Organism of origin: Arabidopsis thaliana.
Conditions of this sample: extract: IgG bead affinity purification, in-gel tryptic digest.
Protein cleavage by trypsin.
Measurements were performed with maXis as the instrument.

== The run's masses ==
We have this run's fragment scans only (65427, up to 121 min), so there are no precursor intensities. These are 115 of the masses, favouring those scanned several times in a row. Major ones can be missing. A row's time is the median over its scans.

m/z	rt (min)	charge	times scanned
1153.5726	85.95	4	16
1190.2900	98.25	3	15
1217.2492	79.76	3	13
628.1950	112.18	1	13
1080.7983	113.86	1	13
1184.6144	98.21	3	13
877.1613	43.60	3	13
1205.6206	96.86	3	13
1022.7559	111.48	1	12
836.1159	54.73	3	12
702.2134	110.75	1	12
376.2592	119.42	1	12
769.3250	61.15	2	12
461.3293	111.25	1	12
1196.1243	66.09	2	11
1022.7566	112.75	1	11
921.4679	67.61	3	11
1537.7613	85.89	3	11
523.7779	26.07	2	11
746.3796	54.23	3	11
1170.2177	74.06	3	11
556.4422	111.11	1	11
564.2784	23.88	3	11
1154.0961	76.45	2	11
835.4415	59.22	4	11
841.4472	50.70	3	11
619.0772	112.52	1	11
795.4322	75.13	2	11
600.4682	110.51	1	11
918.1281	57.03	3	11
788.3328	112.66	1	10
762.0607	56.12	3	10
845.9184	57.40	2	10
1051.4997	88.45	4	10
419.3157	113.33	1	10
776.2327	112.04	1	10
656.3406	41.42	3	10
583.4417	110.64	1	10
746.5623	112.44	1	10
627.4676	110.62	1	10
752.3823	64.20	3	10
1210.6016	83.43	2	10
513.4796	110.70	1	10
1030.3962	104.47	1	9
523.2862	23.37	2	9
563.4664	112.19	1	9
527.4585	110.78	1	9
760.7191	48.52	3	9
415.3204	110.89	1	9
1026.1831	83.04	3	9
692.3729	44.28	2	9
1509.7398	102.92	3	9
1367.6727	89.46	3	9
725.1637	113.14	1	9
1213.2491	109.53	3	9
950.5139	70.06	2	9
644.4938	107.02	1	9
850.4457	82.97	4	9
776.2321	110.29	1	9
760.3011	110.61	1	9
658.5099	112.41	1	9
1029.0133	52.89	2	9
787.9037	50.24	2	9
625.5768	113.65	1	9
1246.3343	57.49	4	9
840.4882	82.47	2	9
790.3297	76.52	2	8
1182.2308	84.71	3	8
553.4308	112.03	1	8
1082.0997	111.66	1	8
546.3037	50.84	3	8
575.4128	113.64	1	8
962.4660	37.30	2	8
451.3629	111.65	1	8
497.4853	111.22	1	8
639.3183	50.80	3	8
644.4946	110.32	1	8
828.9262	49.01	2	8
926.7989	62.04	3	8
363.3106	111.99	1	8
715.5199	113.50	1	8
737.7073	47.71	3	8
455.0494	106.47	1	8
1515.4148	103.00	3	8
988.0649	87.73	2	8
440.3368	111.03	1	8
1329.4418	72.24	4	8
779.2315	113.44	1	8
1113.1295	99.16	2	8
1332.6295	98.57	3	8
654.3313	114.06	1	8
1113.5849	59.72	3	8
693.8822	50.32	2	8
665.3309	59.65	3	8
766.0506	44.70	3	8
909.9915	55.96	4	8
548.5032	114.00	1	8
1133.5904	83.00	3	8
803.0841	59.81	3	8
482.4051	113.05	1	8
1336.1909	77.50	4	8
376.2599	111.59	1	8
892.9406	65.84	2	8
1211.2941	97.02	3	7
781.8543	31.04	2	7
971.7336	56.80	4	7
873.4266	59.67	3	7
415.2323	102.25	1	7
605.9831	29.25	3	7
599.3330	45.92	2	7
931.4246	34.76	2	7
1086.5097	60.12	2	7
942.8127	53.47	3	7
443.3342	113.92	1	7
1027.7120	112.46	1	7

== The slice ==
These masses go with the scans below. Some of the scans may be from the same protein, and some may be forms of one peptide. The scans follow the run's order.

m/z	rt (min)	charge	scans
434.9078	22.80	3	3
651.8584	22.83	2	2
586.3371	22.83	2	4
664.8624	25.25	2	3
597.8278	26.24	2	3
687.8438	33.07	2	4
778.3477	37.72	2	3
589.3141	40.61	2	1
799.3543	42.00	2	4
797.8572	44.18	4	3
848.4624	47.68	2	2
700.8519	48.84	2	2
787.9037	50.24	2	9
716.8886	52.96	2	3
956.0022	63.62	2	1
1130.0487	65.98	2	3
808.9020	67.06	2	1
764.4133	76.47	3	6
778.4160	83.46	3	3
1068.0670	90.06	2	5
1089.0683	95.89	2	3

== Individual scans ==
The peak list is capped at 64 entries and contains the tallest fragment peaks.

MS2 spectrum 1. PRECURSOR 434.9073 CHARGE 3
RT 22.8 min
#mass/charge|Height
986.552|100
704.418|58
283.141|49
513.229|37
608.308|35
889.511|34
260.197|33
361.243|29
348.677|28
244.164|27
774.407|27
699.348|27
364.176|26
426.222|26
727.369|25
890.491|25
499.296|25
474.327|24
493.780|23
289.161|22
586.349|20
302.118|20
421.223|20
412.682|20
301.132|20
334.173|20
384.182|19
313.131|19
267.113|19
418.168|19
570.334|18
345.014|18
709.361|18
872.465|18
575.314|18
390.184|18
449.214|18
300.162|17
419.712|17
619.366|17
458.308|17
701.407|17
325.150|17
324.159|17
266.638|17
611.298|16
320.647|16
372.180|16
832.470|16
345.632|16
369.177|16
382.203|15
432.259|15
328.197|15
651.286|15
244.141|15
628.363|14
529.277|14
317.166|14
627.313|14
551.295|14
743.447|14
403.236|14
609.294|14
Proposed sequence: MGKPGQTEITLK (confident, 99%)
Peak assignments: 260.20: y2, 283.14: int PGQ, 317.17: b3, 361.24: y3, 474.33: y4, 493.78: y9++, 513.23: int PGQTE, 586.35: y11++, 704.42: y6, 832.47: y7, 872.47: y8-NH3, 889.51: y8, 986.55: y9

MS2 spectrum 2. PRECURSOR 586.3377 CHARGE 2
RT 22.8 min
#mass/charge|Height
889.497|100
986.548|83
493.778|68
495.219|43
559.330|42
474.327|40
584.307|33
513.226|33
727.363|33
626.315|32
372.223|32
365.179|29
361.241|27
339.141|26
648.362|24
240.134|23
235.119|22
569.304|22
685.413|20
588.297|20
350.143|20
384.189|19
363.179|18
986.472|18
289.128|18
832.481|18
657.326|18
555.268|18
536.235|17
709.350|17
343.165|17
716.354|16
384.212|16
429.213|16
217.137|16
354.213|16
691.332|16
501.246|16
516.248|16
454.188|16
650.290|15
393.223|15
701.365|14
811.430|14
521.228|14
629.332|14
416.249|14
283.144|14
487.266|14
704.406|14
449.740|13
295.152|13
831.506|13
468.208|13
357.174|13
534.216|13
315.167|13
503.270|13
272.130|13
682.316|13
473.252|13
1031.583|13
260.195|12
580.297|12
Relative to scan 1, this peptide measures about 131.04 Da lighter. The peaks in common include scan 1's y2, y3, y4, y7, y8, y9 and y9++.
Proposed sequence: GKPGQTEITLK (confident, 99%)
Peak assignments: 260.20: y2, 361.24: y3, 384.19: int PGQT, 474.33: y4, 493.78: y9++, 513.23: int PGQTE, 569.30: b6, 626.32: int PGQTEI, 811.43: b8, 832.48: y7, 889.50: y8, 986.55: y9

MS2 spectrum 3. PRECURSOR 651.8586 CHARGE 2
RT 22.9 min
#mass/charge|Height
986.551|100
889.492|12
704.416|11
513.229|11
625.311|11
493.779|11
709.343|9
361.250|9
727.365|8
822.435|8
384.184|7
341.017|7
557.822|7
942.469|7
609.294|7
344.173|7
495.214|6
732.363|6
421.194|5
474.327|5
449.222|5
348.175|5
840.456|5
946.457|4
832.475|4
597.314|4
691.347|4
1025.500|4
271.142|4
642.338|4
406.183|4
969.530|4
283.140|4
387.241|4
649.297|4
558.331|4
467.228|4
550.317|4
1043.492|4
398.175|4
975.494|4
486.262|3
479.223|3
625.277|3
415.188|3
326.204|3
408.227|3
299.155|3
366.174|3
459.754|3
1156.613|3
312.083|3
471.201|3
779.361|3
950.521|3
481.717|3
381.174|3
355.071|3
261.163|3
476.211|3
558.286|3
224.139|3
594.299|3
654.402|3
The same neutral mass as scan 1, at another charge and at about the same time. The peaks in common include scan 1's y4, y6, y7, y8, y9 and y9++.
Proposed sequence: MGKPGQTEITLK (confident, 99%)
Peak assignments: 283.14: int PGQ, 299.16: b3-H2O, 384.18: int PGQT, 408.23: y7-NH3++, 474.33: y4, 493.78: y9++, 513.23: int PGQTE, 557.82: y10++, 704.42: y6, 832.48: y7, 889.49: y8, 942.47: b9, 969.53: y9-NH3, 986.55: y9, 1025.50: b10-H2O

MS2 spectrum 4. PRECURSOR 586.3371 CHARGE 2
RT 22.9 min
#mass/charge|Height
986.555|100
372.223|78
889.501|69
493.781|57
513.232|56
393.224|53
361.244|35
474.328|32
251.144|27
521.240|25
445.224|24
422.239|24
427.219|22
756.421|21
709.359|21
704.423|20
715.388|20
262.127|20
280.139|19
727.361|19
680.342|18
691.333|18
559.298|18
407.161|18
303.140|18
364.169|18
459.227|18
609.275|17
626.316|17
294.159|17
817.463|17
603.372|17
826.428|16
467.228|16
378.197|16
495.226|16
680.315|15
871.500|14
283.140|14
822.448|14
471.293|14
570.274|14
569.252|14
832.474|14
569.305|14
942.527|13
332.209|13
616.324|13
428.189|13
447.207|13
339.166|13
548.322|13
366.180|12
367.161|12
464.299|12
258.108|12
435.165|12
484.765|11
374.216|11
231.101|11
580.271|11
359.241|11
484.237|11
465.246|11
Same precursor as scan 2 and at about the same time. Shared peaks include scan 2's b6, y3, y4, y7, y8, y9 and y9++.
Proposed sequence: GKPGQTEITLK (confident, 99%)
Peak assignments: 283.14: int PGQ, 361.24: y3, 474.33: y4, 493.78: y9++, 513.23: int PGQTE, 569.31: b6, 603.37: y5, 626.32: int PGQTEI, 680.34: b7-H2O, 704.42: y6, 832.47: y7, 889.50: y8, 986.56: y9

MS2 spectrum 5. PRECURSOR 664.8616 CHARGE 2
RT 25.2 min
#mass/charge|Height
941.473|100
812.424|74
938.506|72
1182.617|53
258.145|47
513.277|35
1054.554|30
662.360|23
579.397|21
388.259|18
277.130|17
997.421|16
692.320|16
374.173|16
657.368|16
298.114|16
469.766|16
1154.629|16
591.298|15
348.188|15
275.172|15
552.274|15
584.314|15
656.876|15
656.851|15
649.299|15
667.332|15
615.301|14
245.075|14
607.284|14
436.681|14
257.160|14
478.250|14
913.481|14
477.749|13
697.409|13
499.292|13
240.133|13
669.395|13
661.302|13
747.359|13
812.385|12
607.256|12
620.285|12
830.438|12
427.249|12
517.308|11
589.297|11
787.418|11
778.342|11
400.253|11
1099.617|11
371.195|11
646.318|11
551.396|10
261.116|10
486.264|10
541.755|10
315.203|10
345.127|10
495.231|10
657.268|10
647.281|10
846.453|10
Proposed sequence: ARVEQLDELQK (confident, 99%)
Peak assignments: 257.16: y2-H2O, 258.15: y2-NH3, 275.17: y2, 371.20: int EQL, 388.26: y3, 499.29: y4-H2O, 513.28: int RVEQ, 517.31: y4, 584.31: b5, 615.30: y5-NH3, 697.41: b6, 812.42: b7, 913.48: a8, 941.47: b8, 1054.55: b9, 1154.63: a10, 1182.62: b10

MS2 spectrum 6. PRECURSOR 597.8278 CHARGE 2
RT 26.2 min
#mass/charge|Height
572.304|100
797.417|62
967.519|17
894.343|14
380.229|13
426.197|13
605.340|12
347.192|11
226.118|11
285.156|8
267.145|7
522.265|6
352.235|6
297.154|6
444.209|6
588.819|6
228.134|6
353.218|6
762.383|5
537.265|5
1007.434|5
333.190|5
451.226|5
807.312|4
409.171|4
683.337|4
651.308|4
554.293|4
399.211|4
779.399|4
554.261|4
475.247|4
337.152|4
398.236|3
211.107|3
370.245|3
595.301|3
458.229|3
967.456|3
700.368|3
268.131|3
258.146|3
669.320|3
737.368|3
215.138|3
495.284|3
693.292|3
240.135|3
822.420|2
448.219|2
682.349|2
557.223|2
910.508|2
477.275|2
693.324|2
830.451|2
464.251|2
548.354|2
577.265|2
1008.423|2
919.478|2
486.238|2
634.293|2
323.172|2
Proposed sequence: QVGLPQPQAEK (confident, 99%)
Peak assignments: 211.11: b2-NH3, 226.12: int PQ, 228.13: b2, 258.15: y2-H2O, 267.15: b3-H2O, 268.13: b3-NH3, 285.16: b3, 297.15: int PQA, 323.17: int PQP, 347.19: y3, 370.25: a4, 380.23: b4-H2O, 398.24: b4, 399.21: y7++, 426.20: int PQAE, 451.23: int PQPQ, 458.23: y4-NH3, 475.25: y4, 477.28: b5-H2O, 495.28: b5, 522.27: int PQPQA, 554.29: y5-H2O, 572.30: y5, 588.82: precursor-H2O++, 605.34: b6-H2O, 651.31: int PQPQAE, 682.35: y6-H2O, 683.34: y6-NH3, 700.37: y6, 779.40: y7-H2O, 797.42: y7, 830.45: b8-H2O, 910.51: y8, 967.52: y9

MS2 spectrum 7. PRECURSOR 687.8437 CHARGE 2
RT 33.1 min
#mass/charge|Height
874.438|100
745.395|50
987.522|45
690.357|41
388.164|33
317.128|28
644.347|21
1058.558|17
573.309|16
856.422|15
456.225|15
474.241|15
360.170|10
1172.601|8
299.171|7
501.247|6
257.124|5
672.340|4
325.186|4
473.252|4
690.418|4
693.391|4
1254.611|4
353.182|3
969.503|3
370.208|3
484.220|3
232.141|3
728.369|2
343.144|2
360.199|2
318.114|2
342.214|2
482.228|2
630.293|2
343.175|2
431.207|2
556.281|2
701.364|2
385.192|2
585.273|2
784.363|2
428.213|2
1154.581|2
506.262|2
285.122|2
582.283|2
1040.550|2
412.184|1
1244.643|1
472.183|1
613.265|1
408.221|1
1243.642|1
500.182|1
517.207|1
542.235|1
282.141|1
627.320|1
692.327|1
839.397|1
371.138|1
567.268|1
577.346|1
Proposed sequence: MANAIETAVNQGR (confident, 99%)
Peak assignments: 232.14: y2, 257.12: int ANA, 299.17: int NAI, 317.13: b3, 343.18: y3-NH3, 360.17: a4, 360.20: y3, 370.21: int ANAI, 371.14: b4-NH3, 388.16: b4, 428.21: int NAIE, 473.25: a5, 474.24: y4, 484.22: b5-NH3, 501.25: b5, 556.28: y5-NH3, 573.31: y5, 613.27: b6-NH3, 627.32: y6-NH3, 630.29: b6, 644.35: y6, 728.37: y7-NH3, 745.40: y7, 784.36: b8-H2O, 856.42: y8-H2O, 874.44: y8, 969.50: y9-H2O, 987.52: y9, 1040.55: y10-H2O, 1058.56: y10, 1154.58: y11-H2O, 1172.60: y11, 1243.64: y12, 1244.64: y12 iso1

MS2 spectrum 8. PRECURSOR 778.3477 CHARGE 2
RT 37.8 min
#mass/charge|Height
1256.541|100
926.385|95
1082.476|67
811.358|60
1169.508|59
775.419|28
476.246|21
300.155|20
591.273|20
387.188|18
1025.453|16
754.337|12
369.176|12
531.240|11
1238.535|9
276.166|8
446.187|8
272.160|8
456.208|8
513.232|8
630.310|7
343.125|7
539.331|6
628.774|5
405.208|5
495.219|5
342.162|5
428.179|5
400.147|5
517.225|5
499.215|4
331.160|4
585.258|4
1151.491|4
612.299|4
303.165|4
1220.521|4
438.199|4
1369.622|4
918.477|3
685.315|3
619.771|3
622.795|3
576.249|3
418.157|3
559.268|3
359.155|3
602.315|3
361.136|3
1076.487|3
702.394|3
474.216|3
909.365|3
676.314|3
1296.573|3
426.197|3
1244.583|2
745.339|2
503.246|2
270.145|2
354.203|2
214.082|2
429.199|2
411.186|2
Proposed sequence: DAISSGVDGYDAETR (confident, 99%)
Peak assignments: 272.16: a3, 276.17: y2, 300.16: b3, 331.16: int SSGV, 359.16: int SGVD, 369.18: b4-H2O, 387.19: b4, 405.21: y3, 456.21: b5-H2O, 474.22: b5, 476.25: y4, 503.25: a6, 513.23: y9++, 531.24: b6, 576.25: y11-H2O++, 585.26: y11++, 591.27: y5, 602.32: a7, 612.30: b7-H2O, 619.77: y12-H2O++, 628.77: y12++, 630.31: b7, 676.31: y13-H2O++, 685.32: y13++, 745.34: b8, 754.34: y6, 811.36: y7, 909.37: y8-NH3, 926.39: y8, 1025.45: y9, 1082.48: y10, 1151.49: b12, 1169.51: y11, 1238.54: y12-H2O, 1256.54: y12, 1369.62: y13

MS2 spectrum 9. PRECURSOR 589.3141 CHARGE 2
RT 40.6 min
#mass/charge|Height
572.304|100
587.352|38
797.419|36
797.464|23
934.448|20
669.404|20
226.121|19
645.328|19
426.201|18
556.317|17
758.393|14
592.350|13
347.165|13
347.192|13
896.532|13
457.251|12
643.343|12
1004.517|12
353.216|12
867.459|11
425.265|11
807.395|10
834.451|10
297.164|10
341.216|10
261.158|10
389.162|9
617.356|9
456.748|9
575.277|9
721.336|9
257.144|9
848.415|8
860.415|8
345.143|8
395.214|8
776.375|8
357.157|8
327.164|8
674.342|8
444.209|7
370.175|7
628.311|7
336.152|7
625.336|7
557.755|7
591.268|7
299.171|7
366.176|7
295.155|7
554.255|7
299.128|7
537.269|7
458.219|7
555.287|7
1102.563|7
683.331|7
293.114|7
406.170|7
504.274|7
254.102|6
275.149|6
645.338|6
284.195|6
Compared with scan 6, this peptide measures about 17.03 Da lighter. Recurring here: that scan's y3, y5 and y7.
Proposed sequence: (-17.03)-QVGLPQPQAEK (fairly confident, 90%)
Peak assignments: 347.19: y3, 426.20: int PQAE, 458.22: y4-NH3, 555.29: y5-NH3, 572.30: y5, 683.33: y6-NH3, 797.42: y7
Likely co-fragmented peptide: AAVSAMPELMR (2+), giving 628.31: b7, 645.34: y5, 776.38: y6, 934.45: y8

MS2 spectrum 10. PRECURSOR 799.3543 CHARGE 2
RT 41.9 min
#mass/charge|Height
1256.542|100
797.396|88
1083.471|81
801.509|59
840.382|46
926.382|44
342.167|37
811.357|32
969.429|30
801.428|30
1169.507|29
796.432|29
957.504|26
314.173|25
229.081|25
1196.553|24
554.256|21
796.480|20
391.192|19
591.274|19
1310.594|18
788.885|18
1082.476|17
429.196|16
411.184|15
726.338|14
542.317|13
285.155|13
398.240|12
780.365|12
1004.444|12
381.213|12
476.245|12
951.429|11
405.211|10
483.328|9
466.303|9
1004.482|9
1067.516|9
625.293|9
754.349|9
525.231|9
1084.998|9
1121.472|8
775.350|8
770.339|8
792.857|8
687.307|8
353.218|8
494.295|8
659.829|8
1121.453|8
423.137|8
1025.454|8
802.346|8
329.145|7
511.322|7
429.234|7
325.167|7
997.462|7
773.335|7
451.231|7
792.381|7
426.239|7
Against scan 8, this peptide measures about 42.01 Da heavier. Recurring here: scan 8's y4, y5, y7, y8, y9, y10, y11 and y12. Shifted by that mass: scan 8's b3 to 342.17, b4 to 429.20.
Proposed sequence: (+42.01)-DAISSGVDGYDAETR (fairly confident, 90%)
Peak assignments: 229.08: b2, 314.17: a3, 329.15: int GVDG, 342.17: b3, 405.21: y3, 411.18: b4-H2O, 429.20: b4, 476.25: y4, 591.27: y5, 811.36: y7, 926.38: y8, 1025.45: y9, 1082.48: y10, 1169.51: y11, 1256.54: y12

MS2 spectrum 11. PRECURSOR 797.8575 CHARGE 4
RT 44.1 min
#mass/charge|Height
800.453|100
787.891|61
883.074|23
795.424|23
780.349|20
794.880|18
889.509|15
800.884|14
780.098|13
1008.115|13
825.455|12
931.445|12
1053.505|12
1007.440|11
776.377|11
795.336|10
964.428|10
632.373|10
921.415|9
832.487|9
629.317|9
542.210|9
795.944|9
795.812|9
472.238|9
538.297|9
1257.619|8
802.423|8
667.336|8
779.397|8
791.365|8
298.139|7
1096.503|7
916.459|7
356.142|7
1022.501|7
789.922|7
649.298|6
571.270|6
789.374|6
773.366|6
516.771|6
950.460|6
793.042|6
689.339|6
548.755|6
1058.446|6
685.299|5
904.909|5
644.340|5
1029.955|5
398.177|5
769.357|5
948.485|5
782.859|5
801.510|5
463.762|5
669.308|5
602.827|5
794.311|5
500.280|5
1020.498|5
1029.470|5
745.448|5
Proposed sequence: APEEDPVQEKEEDDEDEEWGSLESLRK (fairly confident, 90%)
Peak assignments: 298.14: b3, 356.14: int PEE, 538.30: y9++, 542.21: b5, 632.37: y5, 667.34: y11++, 780.10: y26++++, 780.35: y26++++ iso1, 789.37: y13++, 832.49: y7, 883.07: y22+++, 889.51: y8, 921.42: y23+++, 964.43: y24+++, 1007.44: y25+++

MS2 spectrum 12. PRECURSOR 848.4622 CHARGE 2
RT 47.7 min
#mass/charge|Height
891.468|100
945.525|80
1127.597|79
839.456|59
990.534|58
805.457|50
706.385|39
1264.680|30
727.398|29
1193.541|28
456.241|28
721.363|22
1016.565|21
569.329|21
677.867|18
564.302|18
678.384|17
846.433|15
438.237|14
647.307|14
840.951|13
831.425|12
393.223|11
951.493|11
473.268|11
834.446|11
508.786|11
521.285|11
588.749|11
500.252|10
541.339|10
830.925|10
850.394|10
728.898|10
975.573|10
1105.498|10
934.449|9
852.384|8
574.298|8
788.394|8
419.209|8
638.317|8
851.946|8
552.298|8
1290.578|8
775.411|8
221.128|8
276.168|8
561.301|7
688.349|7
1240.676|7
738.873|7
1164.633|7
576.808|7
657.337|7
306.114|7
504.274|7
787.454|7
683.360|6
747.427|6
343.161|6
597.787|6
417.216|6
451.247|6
Proposed sequence: EIVNIHVGLAEQAFR (confident, 99%)
Peak assignments: 393.22: y3, 438.24: b4-H2O, 456.24: b4, 521.29: y4, 552.30: b5-NH3, 564.30: y10++, 569.33: b5, 677.87: y12++, 706.39: b6, 721.36: y6, 727.40: y13++, 787.45: b7-H2O, 805.46: b7, 834.45: y7, 839.46: precursor-H2O++, 891.47: y8, 990.53: y9, 1127.60: y10, 1240.68: y11

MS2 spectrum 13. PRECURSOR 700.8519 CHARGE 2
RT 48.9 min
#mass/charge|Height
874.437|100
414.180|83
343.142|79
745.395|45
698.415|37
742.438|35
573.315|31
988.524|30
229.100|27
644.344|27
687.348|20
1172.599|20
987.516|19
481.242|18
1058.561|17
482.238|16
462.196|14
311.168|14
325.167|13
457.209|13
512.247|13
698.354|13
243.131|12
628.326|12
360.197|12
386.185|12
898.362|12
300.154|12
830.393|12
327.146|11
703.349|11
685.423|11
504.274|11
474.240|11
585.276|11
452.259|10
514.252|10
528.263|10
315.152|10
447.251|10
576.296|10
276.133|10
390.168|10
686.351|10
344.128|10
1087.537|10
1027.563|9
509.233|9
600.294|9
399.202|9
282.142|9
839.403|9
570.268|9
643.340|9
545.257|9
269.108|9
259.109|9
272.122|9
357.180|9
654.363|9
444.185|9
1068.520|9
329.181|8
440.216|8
Against scan 7, this peptide measures about 26.02 Da heavier. The peaks in common include that scan's y4, y5, y6, y7, y8, y9, y10 and y11. Shifted by that mass: that scan's b3 to 343.14, b4 to 414.18.
Proposed sequence: (+26.02)-MANAIETAVNQGR (fairly confident, 90%)
Peak assignments: 229.10: b2, 243.13: int IE, 315.15: a3, 343.14: b3, 360.20: y3, 386.19: a4, 414.18: b4, 457.21: y4-NH3, 474.24: y4, 573.32: y5, 644.34: y6, 745.40: y7, 874.44: y8, 987.52: y9, 1058.56: y10, 1172.60: y11

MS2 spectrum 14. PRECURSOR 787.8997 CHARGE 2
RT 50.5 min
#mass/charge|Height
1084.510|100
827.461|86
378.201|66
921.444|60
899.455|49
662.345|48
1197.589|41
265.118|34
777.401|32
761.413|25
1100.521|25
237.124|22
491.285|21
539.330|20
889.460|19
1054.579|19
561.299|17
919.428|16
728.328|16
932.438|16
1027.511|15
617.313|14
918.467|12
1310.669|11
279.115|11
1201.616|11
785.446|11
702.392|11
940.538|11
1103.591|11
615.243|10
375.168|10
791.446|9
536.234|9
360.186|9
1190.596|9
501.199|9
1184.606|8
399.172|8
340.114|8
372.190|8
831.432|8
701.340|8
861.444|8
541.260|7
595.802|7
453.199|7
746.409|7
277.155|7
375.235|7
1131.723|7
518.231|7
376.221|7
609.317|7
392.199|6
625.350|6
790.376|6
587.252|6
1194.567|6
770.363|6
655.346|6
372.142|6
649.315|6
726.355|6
Proposed sequence: TYLLYC(+57.02)VTGEVTR (confident, 99%)
Peak assignments: 237.12: a2, 265.12: b2, 277.16: int YL, 375.24: y3, 378.20: b3, 491.29: b4, 561.30: y5, 662.35: y6, 761.41: y7, 921.44: y8, 1084.51: y9, 1197.59: y10, 1310.67: y11

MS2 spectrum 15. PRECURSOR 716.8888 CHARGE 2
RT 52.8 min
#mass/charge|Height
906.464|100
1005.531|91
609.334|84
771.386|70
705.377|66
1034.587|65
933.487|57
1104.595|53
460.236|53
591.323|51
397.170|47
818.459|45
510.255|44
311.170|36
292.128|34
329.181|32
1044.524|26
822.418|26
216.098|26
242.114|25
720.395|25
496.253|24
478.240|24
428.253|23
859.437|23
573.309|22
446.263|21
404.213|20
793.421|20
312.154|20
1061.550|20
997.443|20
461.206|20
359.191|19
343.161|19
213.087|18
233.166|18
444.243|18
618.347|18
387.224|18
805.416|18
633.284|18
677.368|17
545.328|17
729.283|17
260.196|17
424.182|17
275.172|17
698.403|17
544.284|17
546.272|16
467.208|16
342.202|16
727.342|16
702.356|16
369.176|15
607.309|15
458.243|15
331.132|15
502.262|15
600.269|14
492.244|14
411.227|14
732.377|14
Proposed sequence: NTLVVTEMVADIK (confident, 99%)
Peak assignments: 216.10: b2, 260.20: y2, 311.17: b3-H2O, 312.15: b3-NH3, 329.18: b3, 411.23: b4-NH3, 428.25: b4, 446.26: y4, 461.21: int VTEM, 544.28: y10-NH3++, 545.33: y5, 609.33: y11++, 805.42: y7, 906.46: y8, 1005.53: y9, 1104.60: y10

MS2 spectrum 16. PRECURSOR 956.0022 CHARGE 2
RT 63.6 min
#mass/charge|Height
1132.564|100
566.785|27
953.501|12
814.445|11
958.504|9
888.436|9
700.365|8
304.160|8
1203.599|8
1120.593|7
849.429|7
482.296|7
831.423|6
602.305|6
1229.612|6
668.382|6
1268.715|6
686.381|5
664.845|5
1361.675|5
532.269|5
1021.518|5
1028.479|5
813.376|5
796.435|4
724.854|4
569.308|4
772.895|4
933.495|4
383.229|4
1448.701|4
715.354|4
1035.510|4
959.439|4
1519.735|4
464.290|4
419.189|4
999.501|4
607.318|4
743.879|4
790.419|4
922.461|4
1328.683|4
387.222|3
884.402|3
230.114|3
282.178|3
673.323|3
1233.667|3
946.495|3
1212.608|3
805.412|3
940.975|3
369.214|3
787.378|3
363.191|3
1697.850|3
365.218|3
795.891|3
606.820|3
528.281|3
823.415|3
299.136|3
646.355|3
Proposed sequence: MIAFNTLVVTEM(+15.99)VADIK (fairly confident, 90%)
Peak assignments: 922.46: y8, 1021.52: y9, 1120.59: y10, 1233.67: y11, 1448.70: b13-NH3, 1519.74: b14-NH3

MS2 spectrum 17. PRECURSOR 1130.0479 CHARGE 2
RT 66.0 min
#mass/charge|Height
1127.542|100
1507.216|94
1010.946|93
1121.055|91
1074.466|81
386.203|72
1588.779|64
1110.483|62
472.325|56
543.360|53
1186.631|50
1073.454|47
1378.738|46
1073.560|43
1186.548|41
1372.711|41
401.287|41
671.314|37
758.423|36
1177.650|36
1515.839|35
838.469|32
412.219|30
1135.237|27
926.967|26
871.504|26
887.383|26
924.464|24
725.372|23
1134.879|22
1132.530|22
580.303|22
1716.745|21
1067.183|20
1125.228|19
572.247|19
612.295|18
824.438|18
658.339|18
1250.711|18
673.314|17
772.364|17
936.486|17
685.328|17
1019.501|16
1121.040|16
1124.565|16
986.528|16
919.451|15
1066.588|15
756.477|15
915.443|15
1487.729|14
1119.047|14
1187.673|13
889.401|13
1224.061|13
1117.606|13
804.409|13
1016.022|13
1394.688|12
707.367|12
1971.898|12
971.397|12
Proposed sequence: (+42.01)-LQQC(+57.02)VTDGELSDDNVAALLR (fairly confident, 85%)
Peak assignments: 401.29: y3, 412.22: b3, 472.33: y4, 543.36: y5, 572.25: b4, 658.34: y12++, 671.31: b5, 756.48: y7, 772.36: b6, 871.50: y8, 887.38: b7, 915.44: y17-H2O++, 986.53: y9, 1073.45: b9, 1073.56: y10, 1121.04: precursor-H2O++, 1186.55: b10, 1186.63: y11, 1372.71: y13, 1487.73: y14, 1588.78: y15, 1716.75: b15, 1971.90: b18

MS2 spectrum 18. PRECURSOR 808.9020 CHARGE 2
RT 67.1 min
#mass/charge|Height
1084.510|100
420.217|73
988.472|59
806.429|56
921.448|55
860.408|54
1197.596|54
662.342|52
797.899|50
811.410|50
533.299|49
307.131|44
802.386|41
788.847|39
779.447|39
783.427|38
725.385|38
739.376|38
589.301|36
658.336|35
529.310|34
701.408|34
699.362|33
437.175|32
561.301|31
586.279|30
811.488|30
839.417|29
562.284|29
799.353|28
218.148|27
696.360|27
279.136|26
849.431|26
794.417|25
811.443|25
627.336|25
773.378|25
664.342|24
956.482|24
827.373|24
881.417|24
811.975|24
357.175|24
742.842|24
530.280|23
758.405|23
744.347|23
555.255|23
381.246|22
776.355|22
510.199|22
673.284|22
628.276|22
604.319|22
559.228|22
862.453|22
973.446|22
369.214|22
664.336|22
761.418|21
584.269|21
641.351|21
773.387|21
Against scan 14, the neutral mass is about 42.00 Da heavier. The peaks in common include scan 14's y5, y6, y7, y8, y9 and y10. Shifted by that mass: scan 14's b2 to 307.13, b3 to 420.22, b4 to 533.30.
Proposed sequence: (+42.01)-TYLLYC(+57.02)VTGEVTR (fairly confident, 85%)
Peak assignments: 279.14: a2, 307.13: b2, 420.22: b3, 533.30: b4, 561.30: y5, 662.34: y6, 696.36: b5, 761.42: y7, 921.45: y8, 1084.51: y9, 1197.60: y10

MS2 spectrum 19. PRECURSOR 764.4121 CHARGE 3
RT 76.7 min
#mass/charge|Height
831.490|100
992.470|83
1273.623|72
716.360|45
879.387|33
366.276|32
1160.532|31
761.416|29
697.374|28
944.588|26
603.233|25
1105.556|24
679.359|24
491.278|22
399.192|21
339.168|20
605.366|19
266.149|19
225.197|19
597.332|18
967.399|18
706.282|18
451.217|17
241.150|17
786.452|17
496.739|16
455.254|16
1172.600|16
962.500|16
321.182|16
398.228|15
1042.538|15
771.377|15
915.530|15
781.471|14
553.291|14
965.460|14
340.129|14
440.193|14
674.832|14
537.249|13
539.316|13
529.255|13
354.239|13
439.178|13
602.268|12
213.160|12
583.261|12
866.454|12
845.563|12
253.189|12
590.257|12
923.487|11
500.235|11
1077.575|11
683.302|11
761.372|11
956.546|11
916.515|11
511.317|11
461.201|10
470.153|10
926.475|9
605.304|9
Proposed sequence: RDDSEYLLLNQLGGILGLSSK (fairly confident, 90%)
Peak assignments: 321.18: y3, 440.19: b7++, 491.28: y5, 496.74: b8++, 553.29: b9++, 603.23: b5, 831.49: y9, 879.39: b7, 944.59: y10, 992.47: b8, 1105.56: b9

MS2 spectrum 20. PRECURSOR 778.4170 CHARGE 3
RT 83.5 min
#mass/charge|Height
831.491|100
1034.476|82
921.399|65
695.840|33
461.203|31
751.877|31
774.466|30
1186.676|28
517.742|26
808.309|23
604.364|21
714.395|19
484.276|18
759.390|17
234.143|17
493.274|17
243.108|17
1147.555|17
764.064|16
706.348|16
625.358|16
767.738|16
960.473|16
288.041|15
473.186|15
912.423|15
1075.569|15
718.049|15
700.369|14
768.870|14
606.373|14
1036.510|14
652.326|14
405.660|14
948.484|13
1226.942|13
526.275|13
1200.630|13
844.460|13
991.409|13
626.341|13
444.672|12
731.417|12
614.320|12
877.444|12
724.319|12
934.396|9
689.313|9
Proposed sequence: (+42.01)-RDDSEYLLLNQLGGILGLSSK (doubtful, 30%)
Peak assignments: 234.14: y2, 243.11: int NQ, 461.20: b7++, 517.74: b8++, 604.36: y6, 751.88: b12++, 774.47: y8, 808.31: b6, 831.49: y9, 921.40: b7, 1034.48: b8, 1147.56: b9, 1186.68: y12

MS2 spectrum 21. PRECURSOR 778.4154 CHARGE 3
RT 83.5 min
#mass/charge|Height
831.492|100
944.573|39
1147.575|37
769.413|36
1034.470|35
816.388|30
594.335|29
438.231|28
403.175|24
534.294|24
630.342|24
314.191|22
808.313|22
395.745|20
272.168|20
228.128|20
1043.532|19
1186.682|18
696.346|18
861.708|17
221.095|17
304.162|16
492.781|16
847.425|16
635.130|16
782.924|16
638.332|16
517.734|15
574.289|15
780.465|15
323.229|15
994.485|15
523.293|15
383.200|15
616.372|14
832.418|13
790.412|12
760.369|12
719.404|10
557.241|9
Proposed sequence: (+42.01)-RDDSEYLLLNQLGGILGLSSK (doubtful, 30%)
Peak assignments: 517.73: b8++, 574.29: b9++, 808.31: b6, 831.49: y9, 944.57: y10, 1034.47: b8, 1147.58: b9, 1186.68: y12

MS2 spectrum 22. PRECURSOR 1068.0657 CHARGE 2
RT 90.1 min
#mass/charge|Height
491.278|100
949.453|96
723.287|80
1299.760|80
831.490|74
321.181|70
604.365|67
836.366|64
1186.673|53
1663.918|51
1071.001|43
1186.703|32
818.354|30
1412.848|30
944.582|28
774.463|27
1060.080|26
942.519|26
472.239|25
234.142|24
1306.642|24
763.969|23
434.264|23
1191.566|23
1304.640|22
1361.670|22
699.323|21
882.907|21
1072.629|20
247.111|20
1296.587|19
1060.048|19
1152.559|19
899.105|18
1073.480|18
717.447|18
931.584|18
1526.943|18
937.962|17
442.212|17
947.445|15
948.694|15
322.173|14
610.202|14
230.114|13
Against scan 19, the neutral mass is about 156.10 Da lighter. Recurring here: scan 19's y3, y5, y9 and y10. Shifted by that mass: scan 19's b7 to 723.29 (b6 here), b8 to 836.37 (b7 here), b9 to 949.45 (b8 here).
Proposed sequence: DDSEYLLLNQLGGILGLSSK (confident, 99%)
Peak assignments: 234.14: y2, 321.18: y3, 434.26: y4, 491.28: y5, 604.37: y6, 610.20: b5, 717.45: y7, 723.29: b6, 774.46: y8, 818.35: b7-H2O, 831.49: y9, 836.37: b7, 944.58: y10, 949.45: b8, 1072.63: y11, 1186.67: y12, 1191.57: b10, 1299.76: y13, 1304.64: b11, 1361.67: b12, 1412.85: y14

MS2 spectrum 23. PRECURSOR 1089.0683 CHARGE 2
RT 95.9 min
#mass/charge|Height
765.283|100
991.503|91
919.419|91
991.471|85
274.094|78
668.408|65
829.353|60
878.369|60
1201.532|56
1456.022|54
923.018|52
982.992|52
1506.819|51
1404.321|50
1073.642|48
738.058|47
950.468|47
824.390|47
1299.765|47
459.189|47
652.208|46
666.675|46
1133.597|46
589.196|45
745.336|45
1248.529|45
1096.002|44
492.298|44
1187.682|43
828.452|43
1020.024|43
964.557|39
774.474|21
Proposed sequence: no confident match

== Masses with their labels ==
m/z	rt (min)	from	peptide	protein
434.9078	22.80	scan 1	MGKPGQTEITLK	TIC110
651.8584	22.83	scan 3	MGKPGQTEITLK	TIC110
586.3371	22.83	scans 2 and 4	GKPGQTEITLK	TIC110
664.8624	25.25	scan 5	ARVEQLDELQK	TIC110
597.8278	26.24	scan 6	QVGLPQPQAEK	TIC110
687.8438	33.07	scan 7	MANAIETAVNQGR	TIC110
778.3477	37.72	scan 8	DAISSGVDGYDAETR	TIC110
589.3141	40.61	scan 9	(-17.03)-QVGLPQPQAEK	TIC110
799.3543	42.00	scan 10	(+42.01)-DAISSGVDGYDAETR	TIC110
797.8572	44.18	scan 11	APEEDPVQEKEEDDEDEEWGSLESLRK	TIC110
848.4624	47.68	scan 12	EIVNIHVGLAEQAFR	TIC110
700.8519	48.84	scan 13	(+26.02)-MANAIETAVNQGR	TIC110
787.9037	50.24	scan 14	TYLLYC(+57.02)VTGEVTR	TIC110
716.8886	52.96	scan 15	NTLVVTEMVADIK	TIC110
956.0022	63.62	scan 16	MIAFNTLVVTEM(+15.99)VADIK	TIC110
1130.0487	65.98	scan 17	(+42.01)-LQQC(+57.02)VTDGELSDDNVAALLR	TIC110
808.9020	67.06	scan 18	(+42.01)-TYLLYC(+57.02)VTGEVTR	TIC110
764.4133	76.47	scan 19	RDDSEYLLLNQLGGILGLSSK	TIC110
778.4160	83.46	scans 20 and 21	(+42.01)-RDDSEYLLLNQLGGILGLSSK (only a guess)	TIC110, if the peptide is right
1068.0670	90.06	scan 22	DDSEYLLLNQLGGILGLSSK	TIC110
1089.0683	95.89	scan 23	unlabelled	-

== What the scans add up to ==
- Scans 1, 2, 3, 4, 5, 6, 7, 8, 9, 10, 11, 12, 13, 14, 15, 16, 17, 18, 19 and 22: 14 peptides of Protein TIC110, chloroplastic (TIC110, Q8LPR9). These scans cover residues 523-542, 572-586, 638-654, 661-687, 698-709, 723-735, 746-781, 796-817 and 827-839 of its 1016 residues. Scans 20 and 21 may belong here too.